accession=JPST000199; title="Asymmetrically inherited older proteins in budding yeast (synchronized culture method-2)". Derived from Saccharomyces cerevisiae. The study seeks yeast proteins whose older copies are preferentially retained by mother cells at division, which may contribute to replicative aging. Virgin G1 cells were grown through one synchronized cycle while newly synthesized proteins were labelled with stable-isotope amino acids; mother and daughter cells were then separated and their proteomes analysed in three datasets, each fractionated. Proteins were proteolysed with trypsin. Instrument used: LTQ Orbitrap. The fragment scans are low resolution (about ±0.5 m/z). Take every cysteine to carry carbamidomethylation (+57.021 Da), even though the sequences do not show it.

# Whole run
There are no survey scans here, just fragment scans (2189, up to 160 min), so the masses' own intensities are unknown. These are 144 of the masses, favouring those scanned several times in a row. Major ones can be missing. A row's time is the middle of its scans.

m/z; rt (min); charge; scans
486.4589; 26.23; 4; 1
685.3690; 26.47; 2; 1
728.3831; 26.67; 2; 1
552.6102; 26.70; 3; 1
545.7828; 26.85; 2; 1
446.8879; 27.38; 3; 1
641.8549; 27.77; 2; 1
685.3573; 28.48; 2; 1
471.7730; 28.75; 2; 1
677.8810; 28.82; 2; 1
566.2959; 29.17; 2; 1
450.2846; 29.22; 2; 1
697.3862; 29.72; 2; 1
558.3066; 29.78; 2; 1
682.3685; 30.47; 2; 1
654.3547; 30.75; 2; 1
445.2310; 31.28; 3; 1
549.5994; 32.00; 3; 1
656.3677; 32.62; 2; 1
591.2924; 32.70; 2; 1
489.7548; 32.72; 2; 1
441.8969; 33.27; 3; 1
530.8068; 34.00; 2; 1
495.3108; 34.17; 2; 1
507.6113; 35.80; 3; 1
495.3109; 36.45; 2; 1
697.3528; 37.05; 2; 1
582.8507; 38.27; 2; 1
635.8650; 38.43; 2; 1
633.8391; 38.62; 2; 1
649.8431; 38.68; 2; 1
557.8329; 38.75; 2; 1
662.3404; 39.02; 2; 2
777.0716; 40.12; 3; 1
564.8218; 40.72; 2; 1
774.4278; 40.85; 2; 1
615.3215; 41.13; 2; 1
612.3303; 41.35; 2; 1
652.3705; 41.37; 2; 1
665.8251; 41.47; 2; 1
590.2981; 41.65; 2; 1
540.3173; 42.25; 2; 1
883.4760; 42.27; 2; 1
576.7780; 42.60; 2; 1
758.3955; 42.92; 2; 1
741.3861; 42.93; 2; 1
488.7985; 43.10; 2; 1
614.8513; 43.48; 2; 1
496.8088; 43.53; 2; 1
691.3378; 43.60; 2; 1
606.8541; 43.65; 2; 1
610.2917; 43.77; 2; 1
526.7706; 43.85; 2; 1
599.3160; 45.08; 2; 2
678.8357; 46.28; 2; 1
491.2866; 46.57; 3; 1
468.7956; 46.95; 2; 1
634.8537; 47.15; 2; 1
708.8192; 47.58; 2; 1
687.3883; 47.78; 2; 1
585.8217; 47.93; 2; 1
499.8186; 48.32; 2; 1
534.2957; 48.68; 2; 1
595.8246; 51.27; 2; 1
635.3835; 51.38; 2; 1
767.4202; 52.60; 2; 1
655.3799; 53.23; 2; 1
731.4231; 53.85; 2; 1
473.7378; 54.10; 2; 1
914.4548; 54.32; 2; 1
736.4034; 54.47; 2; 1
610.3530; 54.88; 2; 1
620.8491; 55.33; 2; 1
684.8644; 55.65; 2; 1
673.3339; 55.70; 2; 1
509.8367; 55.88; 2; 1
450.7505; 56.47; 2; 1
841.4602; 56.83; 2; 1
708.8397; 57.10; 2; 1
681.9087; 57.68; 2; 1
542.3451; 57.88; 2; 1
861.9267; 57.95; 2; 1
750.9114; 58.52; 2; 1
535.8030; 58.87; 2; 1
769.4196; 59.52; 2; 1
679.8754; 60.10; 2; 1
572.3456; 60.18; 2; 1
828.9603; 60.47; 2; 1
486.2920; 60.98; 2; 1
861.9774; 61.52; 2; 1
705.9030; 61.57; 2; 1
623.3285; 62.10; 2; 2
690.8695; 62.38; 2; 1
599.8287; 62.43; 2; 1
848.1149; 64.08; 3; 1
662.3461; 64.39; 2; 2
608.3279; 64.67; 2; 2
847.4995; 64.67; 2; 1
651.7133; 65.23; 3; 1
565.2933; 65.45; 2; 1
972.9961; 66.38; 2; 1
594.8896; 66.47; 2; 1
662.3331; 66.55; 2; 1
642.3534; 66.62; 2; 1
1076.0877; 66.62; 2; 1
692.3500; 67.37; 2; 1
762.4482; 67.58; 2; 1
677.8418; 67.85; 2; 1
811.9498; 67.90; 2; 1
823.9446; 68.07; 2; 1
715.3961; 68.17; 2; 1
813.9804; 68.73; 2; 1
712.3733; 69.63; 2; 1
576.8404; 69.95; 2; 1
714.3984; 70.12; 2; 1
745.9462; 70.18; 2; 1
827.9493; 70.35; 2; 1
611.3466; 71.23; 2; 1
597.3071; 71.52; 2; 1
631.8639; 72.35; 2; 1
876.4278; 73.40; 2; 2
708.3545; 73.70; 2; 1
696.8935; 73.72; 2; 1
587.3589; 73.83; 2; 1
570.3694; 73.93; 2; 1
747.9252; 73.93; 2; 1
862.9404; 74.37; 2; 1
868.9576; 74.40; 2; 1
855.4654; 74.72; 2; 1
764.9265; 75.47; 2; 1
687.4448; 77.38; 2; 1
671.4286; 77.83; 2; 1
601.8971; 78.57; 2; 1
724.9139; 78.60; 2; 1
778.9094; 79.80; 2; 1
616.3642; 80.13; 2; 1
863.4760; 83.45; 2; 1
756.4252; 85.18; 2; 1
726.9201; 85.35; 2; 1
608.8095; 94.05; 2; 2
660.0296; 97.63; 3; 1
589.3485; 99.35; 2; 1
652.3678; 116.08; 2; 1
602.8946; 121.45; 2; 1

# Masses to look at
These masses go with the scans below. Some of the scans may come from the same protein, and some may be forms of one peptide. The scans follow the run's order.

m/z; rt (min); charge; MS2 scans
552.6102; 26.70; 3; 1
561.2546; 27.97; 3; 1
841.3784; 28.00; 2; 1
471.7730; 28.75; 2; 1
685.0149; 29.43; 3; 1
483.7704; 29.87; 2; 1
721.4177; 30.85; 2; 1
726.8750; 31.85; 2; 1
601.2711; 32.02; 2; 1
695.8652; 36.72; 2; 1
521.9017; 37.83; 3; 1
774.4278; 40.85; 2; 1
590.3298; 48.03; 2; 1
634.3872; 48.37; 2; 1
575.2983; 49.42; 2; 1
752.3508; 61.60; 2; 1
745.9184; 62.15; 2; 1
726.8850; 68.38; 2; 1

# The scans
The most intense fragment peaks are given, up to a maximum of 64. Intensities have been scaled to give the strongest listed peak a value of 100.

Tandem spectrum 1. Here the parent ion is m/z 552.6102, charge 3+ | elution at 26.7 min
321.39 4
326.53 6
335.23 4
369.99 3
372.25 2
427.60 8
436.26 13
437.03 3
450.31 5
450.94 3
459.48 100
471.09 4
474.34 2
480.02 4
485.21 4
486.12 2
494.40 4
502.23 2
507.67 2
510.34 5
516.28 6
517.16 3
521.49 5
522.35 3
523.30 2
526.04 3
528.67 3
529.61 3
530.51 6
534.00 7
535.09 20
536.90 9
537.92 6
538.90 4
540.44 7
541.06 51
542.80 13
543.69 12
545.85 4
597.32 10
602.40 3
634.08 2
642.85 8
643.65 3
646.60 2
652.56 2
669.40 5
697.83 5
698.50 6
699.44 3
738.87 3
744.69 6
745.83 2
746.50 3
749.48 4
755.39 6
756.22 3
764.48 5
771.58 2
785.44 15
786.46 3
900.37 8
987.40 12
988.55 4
Match: KKDPSISDSTSYAEK (0.99)
From: Protein SFK1 (SFK1, P35735)
Labelled peaks: 785.44 y7, 436.26 b8 2+, 987.40 y9, 597.32 y5, 900.37 y8, 642.85 y12 2+, 698.50 y6, 510.34 y4, 669.40 b6, 988.55 y9 isotope, 786.46 y7 isotope, 699.44 y6 isotope, 372.25 b3

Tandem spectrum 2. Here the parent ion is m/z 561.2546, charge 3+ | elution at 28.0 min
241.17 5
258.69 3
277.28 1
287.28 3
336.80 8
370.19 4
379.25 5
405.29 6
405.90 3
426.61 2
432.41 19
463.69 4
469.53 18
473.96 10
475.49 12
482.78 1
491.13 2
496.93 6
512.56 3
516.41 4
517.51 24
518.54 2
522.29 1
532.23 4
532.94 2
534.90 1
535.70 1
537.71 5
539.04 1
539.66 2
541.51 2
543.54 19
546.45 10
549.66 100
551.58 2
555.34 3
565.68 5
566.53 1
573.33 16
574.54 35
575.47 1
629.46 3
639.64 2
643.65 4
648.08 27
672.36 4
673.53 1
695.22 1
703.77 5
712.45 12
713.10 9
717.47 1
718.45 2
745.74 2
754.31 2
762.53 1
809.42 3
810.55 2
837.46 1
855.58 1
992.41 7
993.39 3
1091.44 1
Match: EEEFNSHHVGHFGR (0.99)
From: Cap-associated protein CAF20 (CAF20, P12962)
Labelled peaks: 574.54 y10 2+, 648.08 y11 2+, 517.51 y9 2+, 432.41 y11 3+, 469.53 y12-H2O 3+, 573.33 y5, 475.49 y12 3+, 712.45 y12 2+, 473.96 y8 2+, 546.45 b9-H2O 2+, 336.80 y6 2+, 992.41 b8-H2O, 405.29 y7 2+, 241.17 b2-H2O, 379.25 y3, 370.19 b3-H2O, 672.36 y6, 516.41 y4, 809.42 y7, 258.69 y4 2+, 287.28 y5 2+, 993.39 b8-H2O isotope, 810.55 y7 isotope, 673.53 y6 isotope

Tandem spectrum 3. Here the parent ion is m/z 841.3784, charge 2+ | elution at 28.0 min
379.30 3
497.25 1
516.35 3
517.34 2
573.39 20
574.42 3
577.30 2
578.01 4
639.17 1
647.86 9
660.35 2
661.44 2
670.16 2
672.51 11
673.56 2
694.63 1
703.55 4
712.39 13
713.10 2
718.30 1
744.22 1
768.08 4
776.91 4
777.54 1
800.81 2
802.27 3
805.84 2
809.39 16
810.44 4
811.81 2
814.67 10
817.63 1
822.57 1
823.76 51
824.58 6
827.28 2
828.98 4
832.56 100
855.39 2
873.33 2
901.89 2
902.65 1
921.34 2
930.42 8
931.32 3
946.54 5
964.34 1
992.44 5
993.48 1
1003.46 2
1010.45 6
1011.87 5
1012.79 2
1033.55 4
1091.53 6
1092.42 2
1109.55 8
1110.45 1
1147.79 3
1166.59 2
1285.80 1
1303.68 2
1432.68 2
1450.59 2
The same neutral mass as scan 2, at another charge and at about the same time. The peaks in common include scan 2's y3, y4, y5, y6, y7, y11 2+ and y12 2+.
Match: EEEFNSHHVGHFGR (0.99)
From: Cap-associated protein CAF20 (CAF20, P12962)
Labelled peaks: 832.56 precursor-H2O 2+, 573.39 y5, 809.39 y7, 712.39 y12 2+, 672.51 y6, 647.86 y11 2+, 1109.55 b9, 1091.53 b9-H2O, 1010.45 b8, 946.54 y8, 992.44 b8-H2O, 1033.55 y9, 776.91 y13 2+, 810.44 y7 isotope, 516.35 y4, 379.30 y3, 855.39 b7-H2O, 873.33 b7, 1432.68 b12-H2O, 673.56 y6 isotope, 1166.59 b10, 1110.45 b9 isotope

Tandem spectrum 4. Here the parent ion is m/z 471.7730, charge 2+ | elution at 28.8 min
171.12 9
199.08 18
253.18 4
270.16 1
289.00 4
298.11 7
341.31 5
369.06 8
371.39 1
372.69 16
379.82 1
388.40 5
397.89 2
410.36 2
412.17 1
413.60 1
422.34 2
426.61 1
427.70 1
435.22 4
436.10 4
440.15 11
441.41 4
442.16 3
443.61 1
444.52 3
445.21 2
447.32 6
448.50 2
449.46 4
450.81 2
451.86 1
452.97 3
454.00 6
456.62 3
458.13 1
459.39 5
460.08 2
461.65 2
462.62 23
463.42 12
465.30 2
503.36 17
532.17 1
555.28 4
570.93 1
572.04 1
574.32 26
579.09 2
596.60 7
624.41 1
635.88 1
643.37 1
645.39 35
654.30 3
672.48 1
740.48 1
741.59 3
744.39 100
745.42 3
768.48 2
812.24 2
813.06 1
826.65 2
Match: VVVAADVNR (0.99)
From: C-1-tetrahydrofolate synthase, cytoplasmic (ADE3, P07245)
Labelled peaks: 744.39 y7, 645.39 y6, 574.32 y5, 462.62 precursor-H2O 2+, 199.08 b2, 503.36 y4, 372.69 y7 2+, 440.15 b5, 171.12 a2, 369.06 b4, 298.11 b3, 341.31 a4, 289.00 y2, 555.28 b6, 745.42 y7 isotope, 654.30 b7

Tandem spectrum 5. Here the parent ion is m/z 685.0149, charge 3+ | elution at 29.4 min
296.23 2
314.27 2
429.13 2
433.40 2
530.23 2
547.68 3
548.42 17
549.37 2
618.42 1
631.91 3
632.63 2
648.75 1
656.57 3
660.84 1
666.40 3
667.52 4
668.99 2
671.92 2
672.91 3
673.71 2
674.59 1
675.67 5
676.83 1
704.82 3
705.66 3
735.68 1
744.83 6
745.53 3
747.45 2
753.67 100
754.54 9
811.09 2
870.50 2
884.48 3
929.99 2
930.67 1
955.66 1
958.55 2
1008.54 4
Match: MSIPETQKGVIFYESHGK as its M+2 isotope (0.55)
From: Alcohol dehydrogenase 1 (ADH1, P00330), if the peptide is right
Labelled peaks: 666.40 b12 2+, 530.23 a5, 747.45 y13 2+

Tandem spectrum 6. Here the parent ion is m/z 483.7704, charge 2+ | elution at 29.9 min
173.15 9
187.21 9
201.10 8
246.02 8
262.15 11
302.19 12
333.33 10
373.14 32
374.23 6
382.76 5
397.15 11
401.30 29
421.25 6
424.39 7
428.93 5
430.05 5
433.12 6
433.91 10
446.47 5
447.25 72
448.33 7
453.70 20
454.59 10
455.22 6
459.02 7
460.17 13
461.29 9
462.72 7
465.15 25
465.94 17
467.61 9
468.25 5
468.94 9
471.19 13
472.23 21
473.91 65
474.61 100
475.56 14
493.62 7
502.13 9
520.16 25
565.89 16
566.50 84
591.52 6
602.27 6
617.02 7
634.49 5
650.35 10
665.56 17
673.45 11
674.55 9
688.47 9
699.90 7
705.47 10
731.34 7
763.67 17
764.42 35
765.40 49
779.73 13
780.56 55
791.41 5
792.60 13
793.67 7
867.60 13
Match: VSDVLNASR(+6) (0.95)
From: ATP synthase subunit 4, mitochondrial (ATP4, P05626)
Labelled peaks: 474.61 precursor-H2O 2+, 566.50 y5, 780.56 y7, 401.30 b4, 665.56 y6, 867.60 y8, 302.19 b3, 333.33 y6 2+, 187.21 b2

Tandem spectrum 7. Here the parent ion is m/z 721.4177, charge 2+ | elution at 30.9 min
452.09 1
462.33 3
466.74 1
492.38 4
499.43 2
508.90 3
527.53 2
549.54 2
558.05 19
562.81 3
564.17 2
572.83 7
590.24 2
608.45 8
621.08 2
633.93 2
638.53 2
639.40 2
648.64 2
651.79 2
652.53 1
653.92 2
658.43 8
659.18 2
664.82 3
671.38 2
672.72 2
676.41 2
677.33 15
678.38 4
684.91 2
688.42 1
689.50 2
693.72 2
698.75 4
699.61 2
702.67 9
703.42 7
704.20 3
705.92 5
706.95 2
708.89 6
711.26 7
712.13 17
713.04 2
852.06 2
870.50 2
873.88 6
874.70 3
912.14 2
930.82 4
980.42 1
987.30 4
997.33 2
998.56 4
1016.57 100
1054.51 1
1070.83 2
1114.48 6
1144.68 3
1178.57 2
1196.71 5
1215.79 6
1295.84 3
Match: LIAKPETVQSEVK (0.99)
From: Chromatin structure-remodeling complex subunit RSC4 (RSC4, Q02206)
Labelled peaks: 1016.57 y9, 712.13 precursor-H2O 2+, 608.45 y11 2+, 572.83 y10 2+, 1215.79 y11, 1196.71 b11, 998.56 y9-H2O, 508.90 y9 2+, 462.33 y4, 1295.84 b12, 1144.68 y10

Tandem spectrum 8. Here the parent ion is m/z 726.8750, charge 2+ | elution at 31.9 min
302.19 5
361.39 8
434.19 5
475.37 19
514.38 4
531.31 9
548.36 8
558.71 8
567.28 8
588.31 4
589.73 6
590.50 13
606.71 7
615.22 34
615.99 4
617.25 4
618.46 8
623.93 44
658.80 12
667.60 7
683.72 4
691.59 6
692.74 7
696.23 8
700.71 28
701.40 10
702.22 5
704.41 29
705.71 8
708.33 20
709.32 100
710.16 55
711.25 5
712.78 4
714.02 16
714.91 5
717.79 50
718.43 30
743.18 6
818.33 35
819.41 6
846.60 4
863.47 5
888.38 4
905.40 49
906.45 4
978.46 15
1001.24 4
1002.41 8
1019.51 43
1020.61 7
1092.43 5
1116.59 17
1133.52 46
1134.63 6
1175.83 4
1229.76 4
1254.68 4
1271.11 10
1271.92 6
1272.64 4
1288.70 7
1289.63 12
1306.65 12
Match: DITYPEKLQSMK (0.55) or PTM(ox)STAEIMSKLK (0.05)
More than one peptide fits the precursor and some of the fragments.
From: Protein SOP4 (SOP4, P39543), if the peptide is right
Labelled peaks for the leading candidate: 717.79 precursor-H2O 2+, 475.37 b4-H2O or y4-H2O, 590.50 b5, 1289.63 b11-NH3, 1306.65 b11, 701.40 b6-H2O, 1288.70 b11-H2O, 702.22 b6-H2O isotope, 302.19 a3, 863.47 y7

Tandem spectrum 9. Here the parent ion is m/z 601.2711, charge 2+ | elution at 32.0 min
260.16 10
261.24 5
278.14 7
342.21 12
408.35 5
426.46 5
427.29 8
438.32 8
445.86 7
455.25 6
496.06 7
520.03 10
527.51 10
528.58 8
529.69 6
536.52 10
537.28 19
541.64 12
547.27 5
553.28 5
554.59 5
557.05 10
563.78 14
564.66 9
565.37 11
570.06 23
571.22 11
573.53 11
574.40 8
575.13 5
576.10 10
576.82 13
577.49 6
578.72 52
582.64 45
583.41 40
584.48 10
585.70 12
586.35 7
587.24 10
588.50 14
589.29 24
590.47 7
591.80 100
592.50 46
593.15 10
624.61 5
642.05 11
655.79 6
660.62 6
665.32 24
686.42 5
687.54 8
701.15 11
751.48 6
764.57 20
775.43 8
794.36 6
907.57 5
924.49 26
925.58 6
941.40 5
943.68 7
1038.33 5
Match: YNCVQEFNK (0.99)
From: tRNA (guanine(10)-N(2))-methyltransferase (TRM11, Q12463)
Labelled peaks: 591.80 precursor-H2O 2+, 924.49 y7, 665.32 b5 or y5, 764.57 y6, 537.28 y4 or b4, 260.16 b2-H2O, 520.03 y8 2+, 438.32 b3, 278.14 b2, 794.36 b6, 925.58 y7 isotope, 408.35 y3, 941.40 b7

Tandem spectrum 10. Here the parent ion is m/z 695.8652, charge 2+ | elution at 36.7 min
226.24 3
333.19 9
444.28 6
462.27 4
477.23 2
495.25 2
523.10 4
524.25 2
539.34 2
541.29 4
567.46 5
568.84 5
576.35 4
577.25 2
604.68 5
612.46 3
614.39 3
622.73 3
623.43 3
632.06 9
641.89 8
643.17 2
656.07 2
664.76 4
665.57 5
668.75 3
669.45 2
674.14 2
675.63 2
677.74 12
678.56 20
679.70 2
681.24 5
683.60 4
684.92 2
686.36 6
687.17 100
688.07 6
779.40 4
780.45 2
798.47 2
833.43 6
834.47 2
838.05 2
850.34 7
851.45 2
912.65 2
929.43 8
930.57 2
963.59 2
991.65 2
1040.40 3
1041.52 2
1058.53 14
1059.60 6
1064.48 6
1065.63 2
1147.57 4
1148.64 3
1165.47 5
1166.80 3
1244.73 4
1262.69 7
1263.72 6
Match: KPTTLATTDEWK (0.99)
From: Centromere-binding protein 1 (CBF1, P17106)
Labelled peaks: 687.17 precursor-H2O 2+, 678.56 y5, 1058.53 b10, 632.06 y11 2+, 333.19 y2, 929.43 b9, 850.34 y7, 1262.69 y11, 1059.60 b10 isotope, 833.43 y7-NH3, 1263.72 y11 isotope, 1064.48 y9, 444.28 y3-H2O, 1165.47 y10, 779.40 y6, 462.27 y3, 1147.57 y10-H2O, 541.29 b5, 226.24 b2, 1040.40 b10-H2O, 612.46 b6, 679.70 y5 isotope, 834.47 y7-NH3 isotope, 930.57 b9 isotope, 780.45 y6 isotope, 851.45 y7 isotope, 1065.63 y9 isotope

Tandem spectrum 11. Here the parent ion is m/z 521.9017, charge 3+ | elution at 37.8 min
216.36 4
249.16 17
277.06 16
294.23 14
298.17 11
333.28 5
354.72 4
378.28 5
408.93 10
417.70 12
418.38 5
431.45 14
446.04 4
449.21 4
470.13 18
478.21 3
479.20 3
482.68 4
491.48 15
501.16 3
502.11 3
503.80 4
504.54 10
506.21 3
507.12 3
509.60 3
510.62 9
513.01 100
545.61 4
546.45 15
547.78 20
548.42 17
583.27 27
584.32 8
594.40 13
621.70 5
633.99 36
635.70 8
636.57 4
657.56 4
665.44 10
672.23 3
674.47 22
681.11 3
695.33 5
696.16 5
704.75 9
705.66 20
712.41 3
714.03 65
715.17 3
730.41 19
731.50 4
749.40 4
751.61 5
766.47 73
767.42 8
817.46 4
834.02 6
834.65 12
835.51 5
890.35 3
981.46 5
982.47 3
Match: HCGDIFCQDHLR(+6) (0.99)
From: Glutamine sensor PIB2 (PIB2, P53191)
Labelled peaks: 714.03 y11 2+, 633.99 y10 2+, 583.27 b5, 674.47 y5, 547.78 y8 2+, 730.41 b6, 470.13 b4, 491.48 y7 2+, 546.45 y4, 294.23 y2, 431.45 y3, 834.65 y6, 417.70 y6 2+, 298.17 b2, 408.93 y6-H2O 2+, 635.70 b10 2+, 584.32 b5 isotope, 835.51 y6 isotope, 981.46 y7, 731.50 b6 isotope, 890.35 b7, 982.47 y7 isotope, 712.41 b6-H2O

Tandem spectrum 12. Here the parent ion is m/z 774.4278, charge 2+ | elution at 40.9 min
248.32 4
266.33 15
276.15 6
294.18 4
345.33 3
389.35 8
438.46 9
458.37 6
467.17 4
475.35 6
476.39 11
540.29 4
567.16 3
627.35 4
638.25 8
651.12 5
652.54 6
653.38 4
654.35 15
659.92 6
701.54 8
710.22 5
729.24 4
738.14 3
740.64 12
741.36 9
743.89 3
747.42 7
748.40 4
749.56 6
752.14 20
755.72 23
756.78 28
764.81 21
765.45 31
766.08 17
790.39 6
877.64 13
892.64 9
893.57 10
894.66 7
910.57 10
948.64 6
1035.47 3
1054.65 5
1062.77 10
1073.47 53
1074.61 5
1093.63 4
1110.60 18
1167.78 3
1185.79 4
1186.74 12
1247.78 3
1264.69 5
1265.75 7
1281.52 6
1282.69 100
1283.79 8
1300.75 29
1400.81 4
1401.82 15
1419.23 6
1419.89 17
Match: K(+6)LNIYQQSEGDLK(+6) (0.99)
From: Nucleolar protein 16 (NOP16, P40007)
Labelled peaks: 1282.69 b11, 1073.47 y9, 765.45 precursor-H2O 2+, 1300.75 y11, 1110.60 b9, 654.35 y6, 266.33 y2, 877.64 b7-NH3, 1186.74 y10, 910.57 y8, 893.57 y8-NH3, 438.46 y4, 892.64 y8-H2O, 1265.75 b11-NH3, 475.35 b4, 749.56 b6-NH3, 458.37 b4-NH3, 1264.69 b11-H2O, 1074.61 y9 isotope, 651.12 y11 2+, 1093.63 b9-NH3, 345.33 b3-NH3, 1167.78 b10

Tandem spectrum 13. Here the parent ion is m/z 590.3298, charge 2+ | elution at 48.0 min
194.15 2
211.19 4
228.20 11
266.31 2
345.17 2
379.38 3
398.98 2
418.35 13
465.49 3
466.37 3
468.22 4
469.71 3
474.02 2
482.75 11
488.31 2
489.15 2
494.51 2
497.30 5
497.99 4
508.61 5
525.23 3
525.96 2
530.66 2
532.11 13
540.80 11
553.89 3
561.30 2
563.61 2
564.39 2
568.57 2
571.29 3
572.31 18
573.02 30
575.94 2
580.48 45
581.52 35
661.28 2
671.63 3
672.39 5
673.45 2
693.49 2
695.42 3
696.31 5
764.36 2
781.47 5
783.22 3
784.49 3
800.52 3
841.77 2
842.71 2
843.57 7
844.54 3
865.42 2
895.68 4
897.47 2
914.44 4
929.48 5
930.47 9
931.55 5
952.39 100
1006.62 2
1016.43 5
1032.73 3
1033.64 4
Match: VQGNCIEILK(+6) (0.99)
From: Squalene epoxidase ERG1 (ERG1, P32476)
Labelled peaks: 952.39 y8, 532.11 y9-H2O 2+, 540.80 y9 2+, 228.20 b2, 781.47 y6, 672.39 b6, 914.44 b8, 895.68 y7, 211.19 b2-NH3, 379.38 y3, 784.49 b7-NH3, 266.31 y2, 673.45 b6 isotope

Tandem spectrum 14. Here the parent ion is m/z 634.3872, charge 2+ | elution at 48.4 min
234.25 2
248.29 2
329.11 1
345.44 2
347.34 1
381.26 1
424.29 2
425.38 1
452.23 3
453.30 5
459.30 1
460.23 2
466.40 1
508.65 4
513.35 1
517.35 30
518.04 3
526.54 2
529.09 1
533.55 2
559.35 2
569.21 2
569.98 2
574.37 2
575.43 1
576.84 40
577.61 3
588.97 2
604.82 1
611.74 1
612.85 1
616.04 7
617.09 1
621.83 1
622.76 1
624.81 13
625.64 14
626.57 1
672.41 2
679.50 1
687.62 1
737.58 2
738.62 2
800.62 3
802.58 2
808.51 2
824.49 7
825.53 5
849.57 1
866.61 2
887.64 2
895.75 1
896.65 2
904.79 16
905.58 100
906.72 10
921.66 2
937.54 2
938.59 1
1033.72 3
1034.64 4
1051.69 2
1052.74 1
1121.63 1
Match: DLK(+6)PENVLISK(+6) (0.95)
From: Serine/threonine-protein kinase PTK2/STK2 (PTK2, P47116)
Labelled peaks: 905.58 y8, 576.84 y10 2+, 625.64 precursor-H2O 2+, 906.72 y8 isotope, 453.30 y8 2+, 808.51 y7

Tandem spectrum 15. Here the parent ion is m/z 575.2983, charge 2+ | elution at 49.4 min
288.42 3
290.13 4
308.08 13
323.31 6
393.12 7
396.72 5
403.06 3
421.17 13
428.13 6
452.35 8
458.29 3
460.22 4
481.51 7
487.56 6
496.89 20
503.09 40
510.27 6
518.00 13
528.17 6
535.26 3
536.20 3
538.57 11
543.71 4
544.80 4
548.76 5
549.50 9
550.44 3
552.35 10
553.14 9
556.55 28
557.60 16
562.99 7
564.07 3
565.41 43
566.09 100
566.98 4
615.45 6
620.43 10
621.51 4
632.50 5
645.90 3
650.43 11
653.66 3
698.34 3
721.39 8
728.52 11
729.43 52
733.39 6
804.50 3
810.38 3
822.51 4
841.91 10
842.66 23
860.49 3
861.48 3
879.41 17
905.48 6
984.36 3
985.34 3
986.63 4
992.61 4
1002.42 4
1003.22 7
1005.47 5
Match: GSYINYEGLK(+6) (0.99)
From: Vacuolar transporter chaperone complex subunit 2 (VTC2, P43585)
Labelled peaks: 566.09 precursor-H2O 2+, 729.43 y6, 503.09 y8 2+, 842.66 y7, 421.17 b4, 308.08 b3, 452.35 y4, 323.31 y3, 615.45 y5, 1005.47 y8, 290.13 b3-H2O, 810.38 b7-NH3, 535.26 b5, 698.34 b6

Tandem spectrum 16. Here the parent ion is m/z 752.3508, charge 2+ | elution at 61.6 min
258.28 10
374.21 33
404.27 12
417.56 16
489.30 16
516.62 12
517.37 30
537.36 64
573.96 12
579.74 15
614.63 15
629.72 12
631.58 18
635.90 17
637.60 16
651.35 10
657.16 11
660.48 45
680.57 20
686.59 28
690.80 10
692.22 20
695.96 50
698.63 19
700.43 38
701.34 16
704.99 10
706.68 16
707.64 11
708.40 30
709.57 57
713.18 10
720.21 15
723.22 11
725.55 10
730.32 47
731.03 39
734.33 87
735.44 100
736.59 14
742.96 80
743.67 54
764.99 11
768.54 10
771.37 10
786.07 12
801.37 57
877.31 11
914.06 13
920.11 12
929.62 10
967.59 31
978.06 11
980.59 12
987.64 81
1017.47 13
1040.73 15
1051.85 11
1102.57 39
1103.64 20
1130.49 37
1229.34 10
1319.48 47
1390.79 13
Match: IAGCDWTYYVQK (0.99)
From: Fork head protein homolog 1 (FKH1, P40466)
Labelled peaks: 987.64 y7, 742.96 precursor-H2O 2+, 537.36 y4, 801.37 y6, 695.96 y11 2+, 1319.48 y10, 660.48 y10 2+, 1102.57 y8, 700.43 y5, 1130.49 b9, 374.21 y3, 967.59 b8, 517.37 b5, 1103.64 y8 isotope, 701.34 y5 isotope, 489.30 a5, 1390.79 y11, 258.28 y2-NH3

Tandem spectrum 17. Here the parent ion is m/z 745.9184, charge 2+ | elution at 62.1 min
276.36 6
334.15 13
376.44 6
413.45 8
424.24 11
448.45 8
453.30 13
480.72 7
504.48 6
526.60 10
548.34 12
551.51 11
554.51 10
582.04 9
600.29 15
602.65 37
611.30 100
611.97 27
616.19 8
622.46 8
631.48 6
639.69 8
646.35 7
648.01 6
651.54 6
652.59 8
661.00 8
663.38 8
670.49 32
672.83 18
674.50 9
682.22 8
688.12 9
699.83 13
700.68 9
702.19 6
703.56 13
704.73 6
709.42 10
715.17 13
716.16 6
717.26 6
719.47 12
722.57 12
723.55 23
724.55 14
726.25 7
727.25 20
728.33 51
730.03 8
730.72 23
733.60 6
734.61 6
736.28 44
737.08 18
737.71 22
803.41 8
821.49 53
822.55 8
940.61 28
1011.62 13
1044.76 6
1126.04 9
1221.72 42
Match: GIVPIALGTDTAGSGR(+6) (0.99)
From: Urea amidolyase (DUR1,2, P32528)
Labelled peaks: 611.30 y13 2+, 1221.72 y13, 602.65 y13-H2O 2+, 940.61 y10, 1011.62 y11, 703.56 b8-H2O, 453.30 y5, 551.51 b6, 554.51 y6, 661.00 y14 2+, 646.35 b7-H2O, 704.73 b8-H2O isotope

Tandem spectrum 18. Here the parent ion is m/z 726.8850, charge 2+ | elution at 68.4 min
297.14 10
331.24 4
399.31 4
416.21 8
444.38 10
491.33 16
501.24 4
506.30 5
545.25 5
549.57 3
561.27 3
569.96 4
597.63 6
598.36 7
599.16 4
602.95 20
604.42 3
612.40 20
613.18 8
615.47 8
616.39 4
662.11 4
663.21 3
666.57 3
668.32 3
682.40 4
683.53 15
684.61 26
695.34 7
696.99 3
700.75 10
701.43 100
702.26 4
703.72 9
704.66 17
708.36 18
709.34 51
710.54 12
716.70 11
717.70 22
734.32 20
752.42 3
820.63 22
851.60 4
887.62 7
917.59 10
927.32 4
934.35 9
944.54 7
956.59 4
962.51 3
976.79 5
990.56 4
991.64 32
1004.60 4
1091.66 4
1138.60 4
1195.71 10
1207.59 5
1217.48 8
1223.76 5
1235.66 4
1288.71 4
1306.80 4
Match: EQGFGNLPICIAK(+6) (0.99)
From: C-1-tetrahydrofolate synthase, cytoplasmic (ADE3, P07245)
Labelled peaks: 991.64 y9, 717.70 precursor-H2O 2+, 820.63 y7, 491.33 a5, 917.59 y8-NH3, 1195.71 y11, 297.14 b3-H2O, 444.38 b4-H2O, 934.35 y8, 598.36 y11 2+, 1306.80 y12-NH3, 501.24 b5-H2O, 1138.60 y10, 569.96 y10 2+, 956.59 b9

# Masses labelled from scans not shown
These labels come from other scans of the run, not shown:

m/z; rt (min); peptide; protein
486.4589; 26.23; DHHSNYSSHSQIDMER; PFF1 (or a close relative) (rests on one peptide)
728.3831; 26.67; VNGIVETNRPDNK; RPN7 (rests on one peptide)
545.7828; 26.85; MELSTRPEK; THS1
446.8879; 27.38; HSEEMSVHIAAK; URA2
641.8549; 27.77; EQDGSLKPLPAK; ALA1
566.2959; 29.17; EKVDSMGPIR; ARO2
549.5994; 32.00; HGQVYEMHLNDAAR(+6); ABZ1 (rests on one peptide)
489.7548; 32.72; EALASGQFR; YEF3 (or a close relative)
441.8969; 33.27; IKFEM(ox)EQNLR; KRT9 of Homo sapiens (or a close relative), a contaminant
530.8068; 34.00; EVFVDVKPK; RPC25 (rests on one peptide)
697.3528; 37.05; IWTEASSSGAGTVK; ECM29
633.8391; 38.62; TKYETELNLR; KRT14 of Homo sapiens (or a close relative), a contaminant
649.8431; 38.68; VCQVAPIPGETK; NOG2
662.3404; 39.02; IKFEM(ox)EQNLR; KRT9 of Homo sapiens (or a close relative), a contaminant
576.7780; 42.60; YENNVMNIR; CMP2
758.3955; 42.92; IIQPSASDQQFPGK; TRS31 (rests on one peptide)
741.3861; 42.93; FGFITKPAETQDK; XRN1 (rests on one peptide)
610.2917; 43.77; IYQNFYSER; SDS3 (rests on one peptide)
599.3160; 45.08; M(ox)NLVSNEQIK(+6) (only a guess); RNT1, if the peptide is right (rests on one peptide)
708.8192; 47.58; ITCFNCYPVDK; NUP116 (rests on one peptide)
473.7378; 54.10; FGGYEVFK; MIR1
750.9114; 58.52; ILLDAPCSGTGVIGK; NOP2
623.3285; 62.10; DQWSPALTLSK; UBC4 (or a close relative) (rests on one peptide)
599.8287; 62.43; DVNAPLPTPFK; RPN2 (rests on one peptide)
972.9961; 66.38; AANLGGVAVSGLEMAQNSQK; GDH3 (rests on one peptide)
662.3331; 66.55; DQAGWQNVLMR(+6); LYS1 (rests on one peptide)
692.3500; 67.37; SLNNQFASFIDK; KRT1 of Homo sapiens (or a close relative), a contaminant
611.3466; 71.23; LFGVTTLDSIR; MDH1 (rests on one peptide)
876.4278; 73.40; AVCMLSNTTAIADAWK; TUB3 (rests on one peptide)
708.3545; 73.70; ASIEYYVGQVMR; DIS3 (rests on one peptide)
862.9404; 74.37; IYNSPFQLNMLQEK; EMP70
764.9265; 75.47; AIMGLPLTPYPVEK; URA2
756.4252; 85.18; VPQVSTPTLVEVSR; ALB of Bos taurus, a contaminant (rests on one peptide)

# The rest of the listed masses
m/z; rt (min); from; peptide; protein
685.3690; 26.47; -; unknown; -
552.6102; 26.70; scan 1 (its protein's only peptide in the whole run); KKDPSISDSTSYAEK; SFK1 (rests on one peptide)
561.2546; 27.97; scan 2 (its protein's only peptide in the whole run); EEEFNSHHVGHFGR; CAF20 (rests on one peptide)
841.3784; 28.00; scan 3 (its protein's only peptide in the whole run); EEEFNSHHVGHFGR; CAF20 (rests on one peptide)
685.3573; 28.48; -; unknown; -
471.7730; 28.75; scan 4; VVVAADVNR; ADE3
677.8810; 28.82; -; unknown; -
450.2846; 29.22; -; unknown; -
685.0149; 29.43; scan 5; MSIPETQKGVIFYESHGK as its M+2 isotope (uncertain); ADH1, if the peptide is right
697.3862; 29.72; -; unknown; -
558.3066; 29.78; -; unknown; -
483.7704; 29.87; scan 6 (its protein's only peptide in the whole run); VSDVLNASR(+6); ATP4 (rests on one peptide)
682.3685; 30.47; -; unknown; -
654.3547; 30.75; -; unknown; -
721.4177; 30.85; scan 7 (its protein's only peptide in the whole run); LIAKPETVQSEVK; RSC4 (rests on one peptide)
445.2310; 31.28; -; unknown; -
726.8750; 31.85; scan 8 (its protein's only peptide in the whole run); DITYPEKLQSMK (uncertain); SOP4, if the peptide is right (rests on one peptide)
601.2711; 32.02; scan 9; YNCVQEFNK; TRM11
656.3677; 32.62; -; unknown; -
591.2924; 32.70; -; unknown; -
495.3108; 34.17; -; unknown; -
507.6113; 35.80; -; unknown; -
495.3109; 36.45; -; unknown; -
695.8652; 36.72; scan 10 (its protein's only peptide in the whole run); KPTTLATTDEWK; CBF1 (rests on one peptide)
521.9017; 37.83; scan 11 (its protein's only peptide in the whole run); HCGDIFCQDHLR(+6); PIB2 (rests on one peptide)
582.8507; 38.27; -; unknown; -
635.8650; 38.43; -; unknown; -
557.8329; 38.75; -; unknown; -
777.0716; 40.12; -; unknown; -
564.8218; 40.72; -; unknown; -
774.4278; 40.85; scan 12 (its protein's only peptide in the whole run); K(+6)LNIYQQSEGDLK(+6); NOP16 (rests on one peptide)
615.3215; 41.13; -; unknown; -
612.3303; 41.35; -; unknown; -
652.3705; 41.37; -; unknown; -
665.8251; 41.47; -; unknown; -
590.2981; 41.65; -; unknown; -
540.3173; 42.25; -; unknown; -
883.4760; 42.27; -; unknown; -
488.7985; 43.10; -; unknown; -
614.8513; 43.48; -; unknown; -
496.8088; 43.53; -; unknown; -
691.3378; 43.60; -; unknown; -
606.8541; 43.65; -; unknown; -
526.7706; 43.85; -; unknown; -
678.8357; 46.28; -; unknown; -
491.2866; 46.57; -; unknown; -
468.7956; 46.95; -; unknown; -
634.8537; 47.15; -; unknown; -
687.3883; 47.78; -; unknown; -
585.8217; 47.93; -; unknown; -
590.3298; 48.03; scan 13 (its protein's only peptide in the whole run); VQGNCIEILK(+6); ERG1 (rests on one peptide)
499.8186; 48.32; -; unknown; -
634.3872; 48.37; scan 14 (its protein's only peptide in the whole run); DLK(+6)PENVLISK(+6); PTK2 (rests on one peptide)
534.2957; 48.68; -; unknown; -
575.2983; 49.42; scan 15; GSYINYEGLK(+6); VTC2
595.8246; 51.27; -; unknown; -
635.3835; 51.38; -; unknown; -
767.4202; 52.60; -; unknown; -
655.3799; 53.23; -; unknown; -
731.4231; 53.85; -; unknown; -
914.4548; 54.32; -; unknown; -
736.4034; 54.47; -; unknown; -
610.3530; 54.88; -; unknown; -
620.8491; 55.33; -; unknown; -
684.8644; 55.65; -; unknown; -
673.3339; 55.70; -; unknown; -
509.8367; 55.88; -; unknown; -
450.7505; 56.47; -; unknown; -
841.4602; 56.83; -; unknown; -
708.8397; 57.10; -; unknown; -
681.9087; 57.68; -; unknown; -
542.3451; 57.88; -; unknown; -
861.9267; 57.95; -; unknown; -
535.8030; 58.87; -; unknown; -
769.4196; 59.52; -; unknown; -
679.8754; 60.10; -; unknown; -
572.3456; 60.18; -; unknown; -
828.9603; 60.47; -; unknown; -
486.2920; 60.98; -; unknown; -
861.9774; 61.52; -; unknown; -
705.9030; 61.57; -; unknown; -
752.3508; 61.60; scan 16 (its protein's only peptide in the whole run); IAGCDWTYYVQK; FKH1 (rests on one peptide)
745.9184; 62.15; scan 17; GIVPIALGTDTAGSGR(+6); DUR1,2
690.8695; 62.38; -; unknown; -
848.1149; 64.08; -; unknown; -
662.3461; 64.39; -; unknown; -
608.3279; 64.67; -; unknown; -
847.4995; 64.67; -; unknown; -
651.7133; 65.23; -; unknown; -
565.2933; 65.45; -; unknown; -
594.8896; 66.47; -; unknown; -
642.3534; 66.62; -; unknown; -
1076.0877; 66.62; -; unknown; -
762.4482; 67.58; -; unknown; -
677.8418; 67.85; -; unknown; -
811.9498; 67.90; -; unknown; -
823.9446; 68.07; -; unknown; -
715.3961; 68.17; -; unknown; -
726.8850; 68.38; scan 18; EQGFGNLPICIAK(+6); ADE3
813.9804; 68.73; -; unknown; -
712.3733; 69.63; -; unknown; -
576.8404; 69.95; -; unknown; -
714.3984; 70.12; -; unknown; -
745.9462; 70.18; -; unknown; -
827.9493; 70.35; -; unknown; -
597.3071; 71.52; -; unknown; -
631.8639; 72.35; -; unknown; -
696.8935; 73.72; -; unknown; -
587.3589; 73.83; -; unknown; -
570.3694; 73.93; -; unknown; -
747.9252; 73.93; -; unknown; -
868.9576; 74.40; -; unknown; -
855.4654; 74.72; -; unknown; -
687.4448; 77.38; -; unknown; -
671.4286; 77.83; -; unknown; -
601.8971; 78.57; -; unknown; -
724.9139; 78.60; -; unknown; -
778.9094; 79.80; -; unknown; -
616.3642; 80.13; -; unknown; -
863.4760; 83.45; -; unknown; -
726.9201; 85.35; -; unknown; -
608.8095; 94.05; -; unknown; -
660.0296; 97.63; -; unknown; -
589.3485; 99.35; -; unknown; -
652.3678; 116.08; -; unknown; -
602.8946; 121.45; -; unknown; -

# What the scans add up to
- Scans 4 and 18: 2 peptides of C-1-tetrahydrofolate synthase, cytoplasmic (ADE3, P07245). These scans cover residues 594-602 and 866-878 of its 946 residues.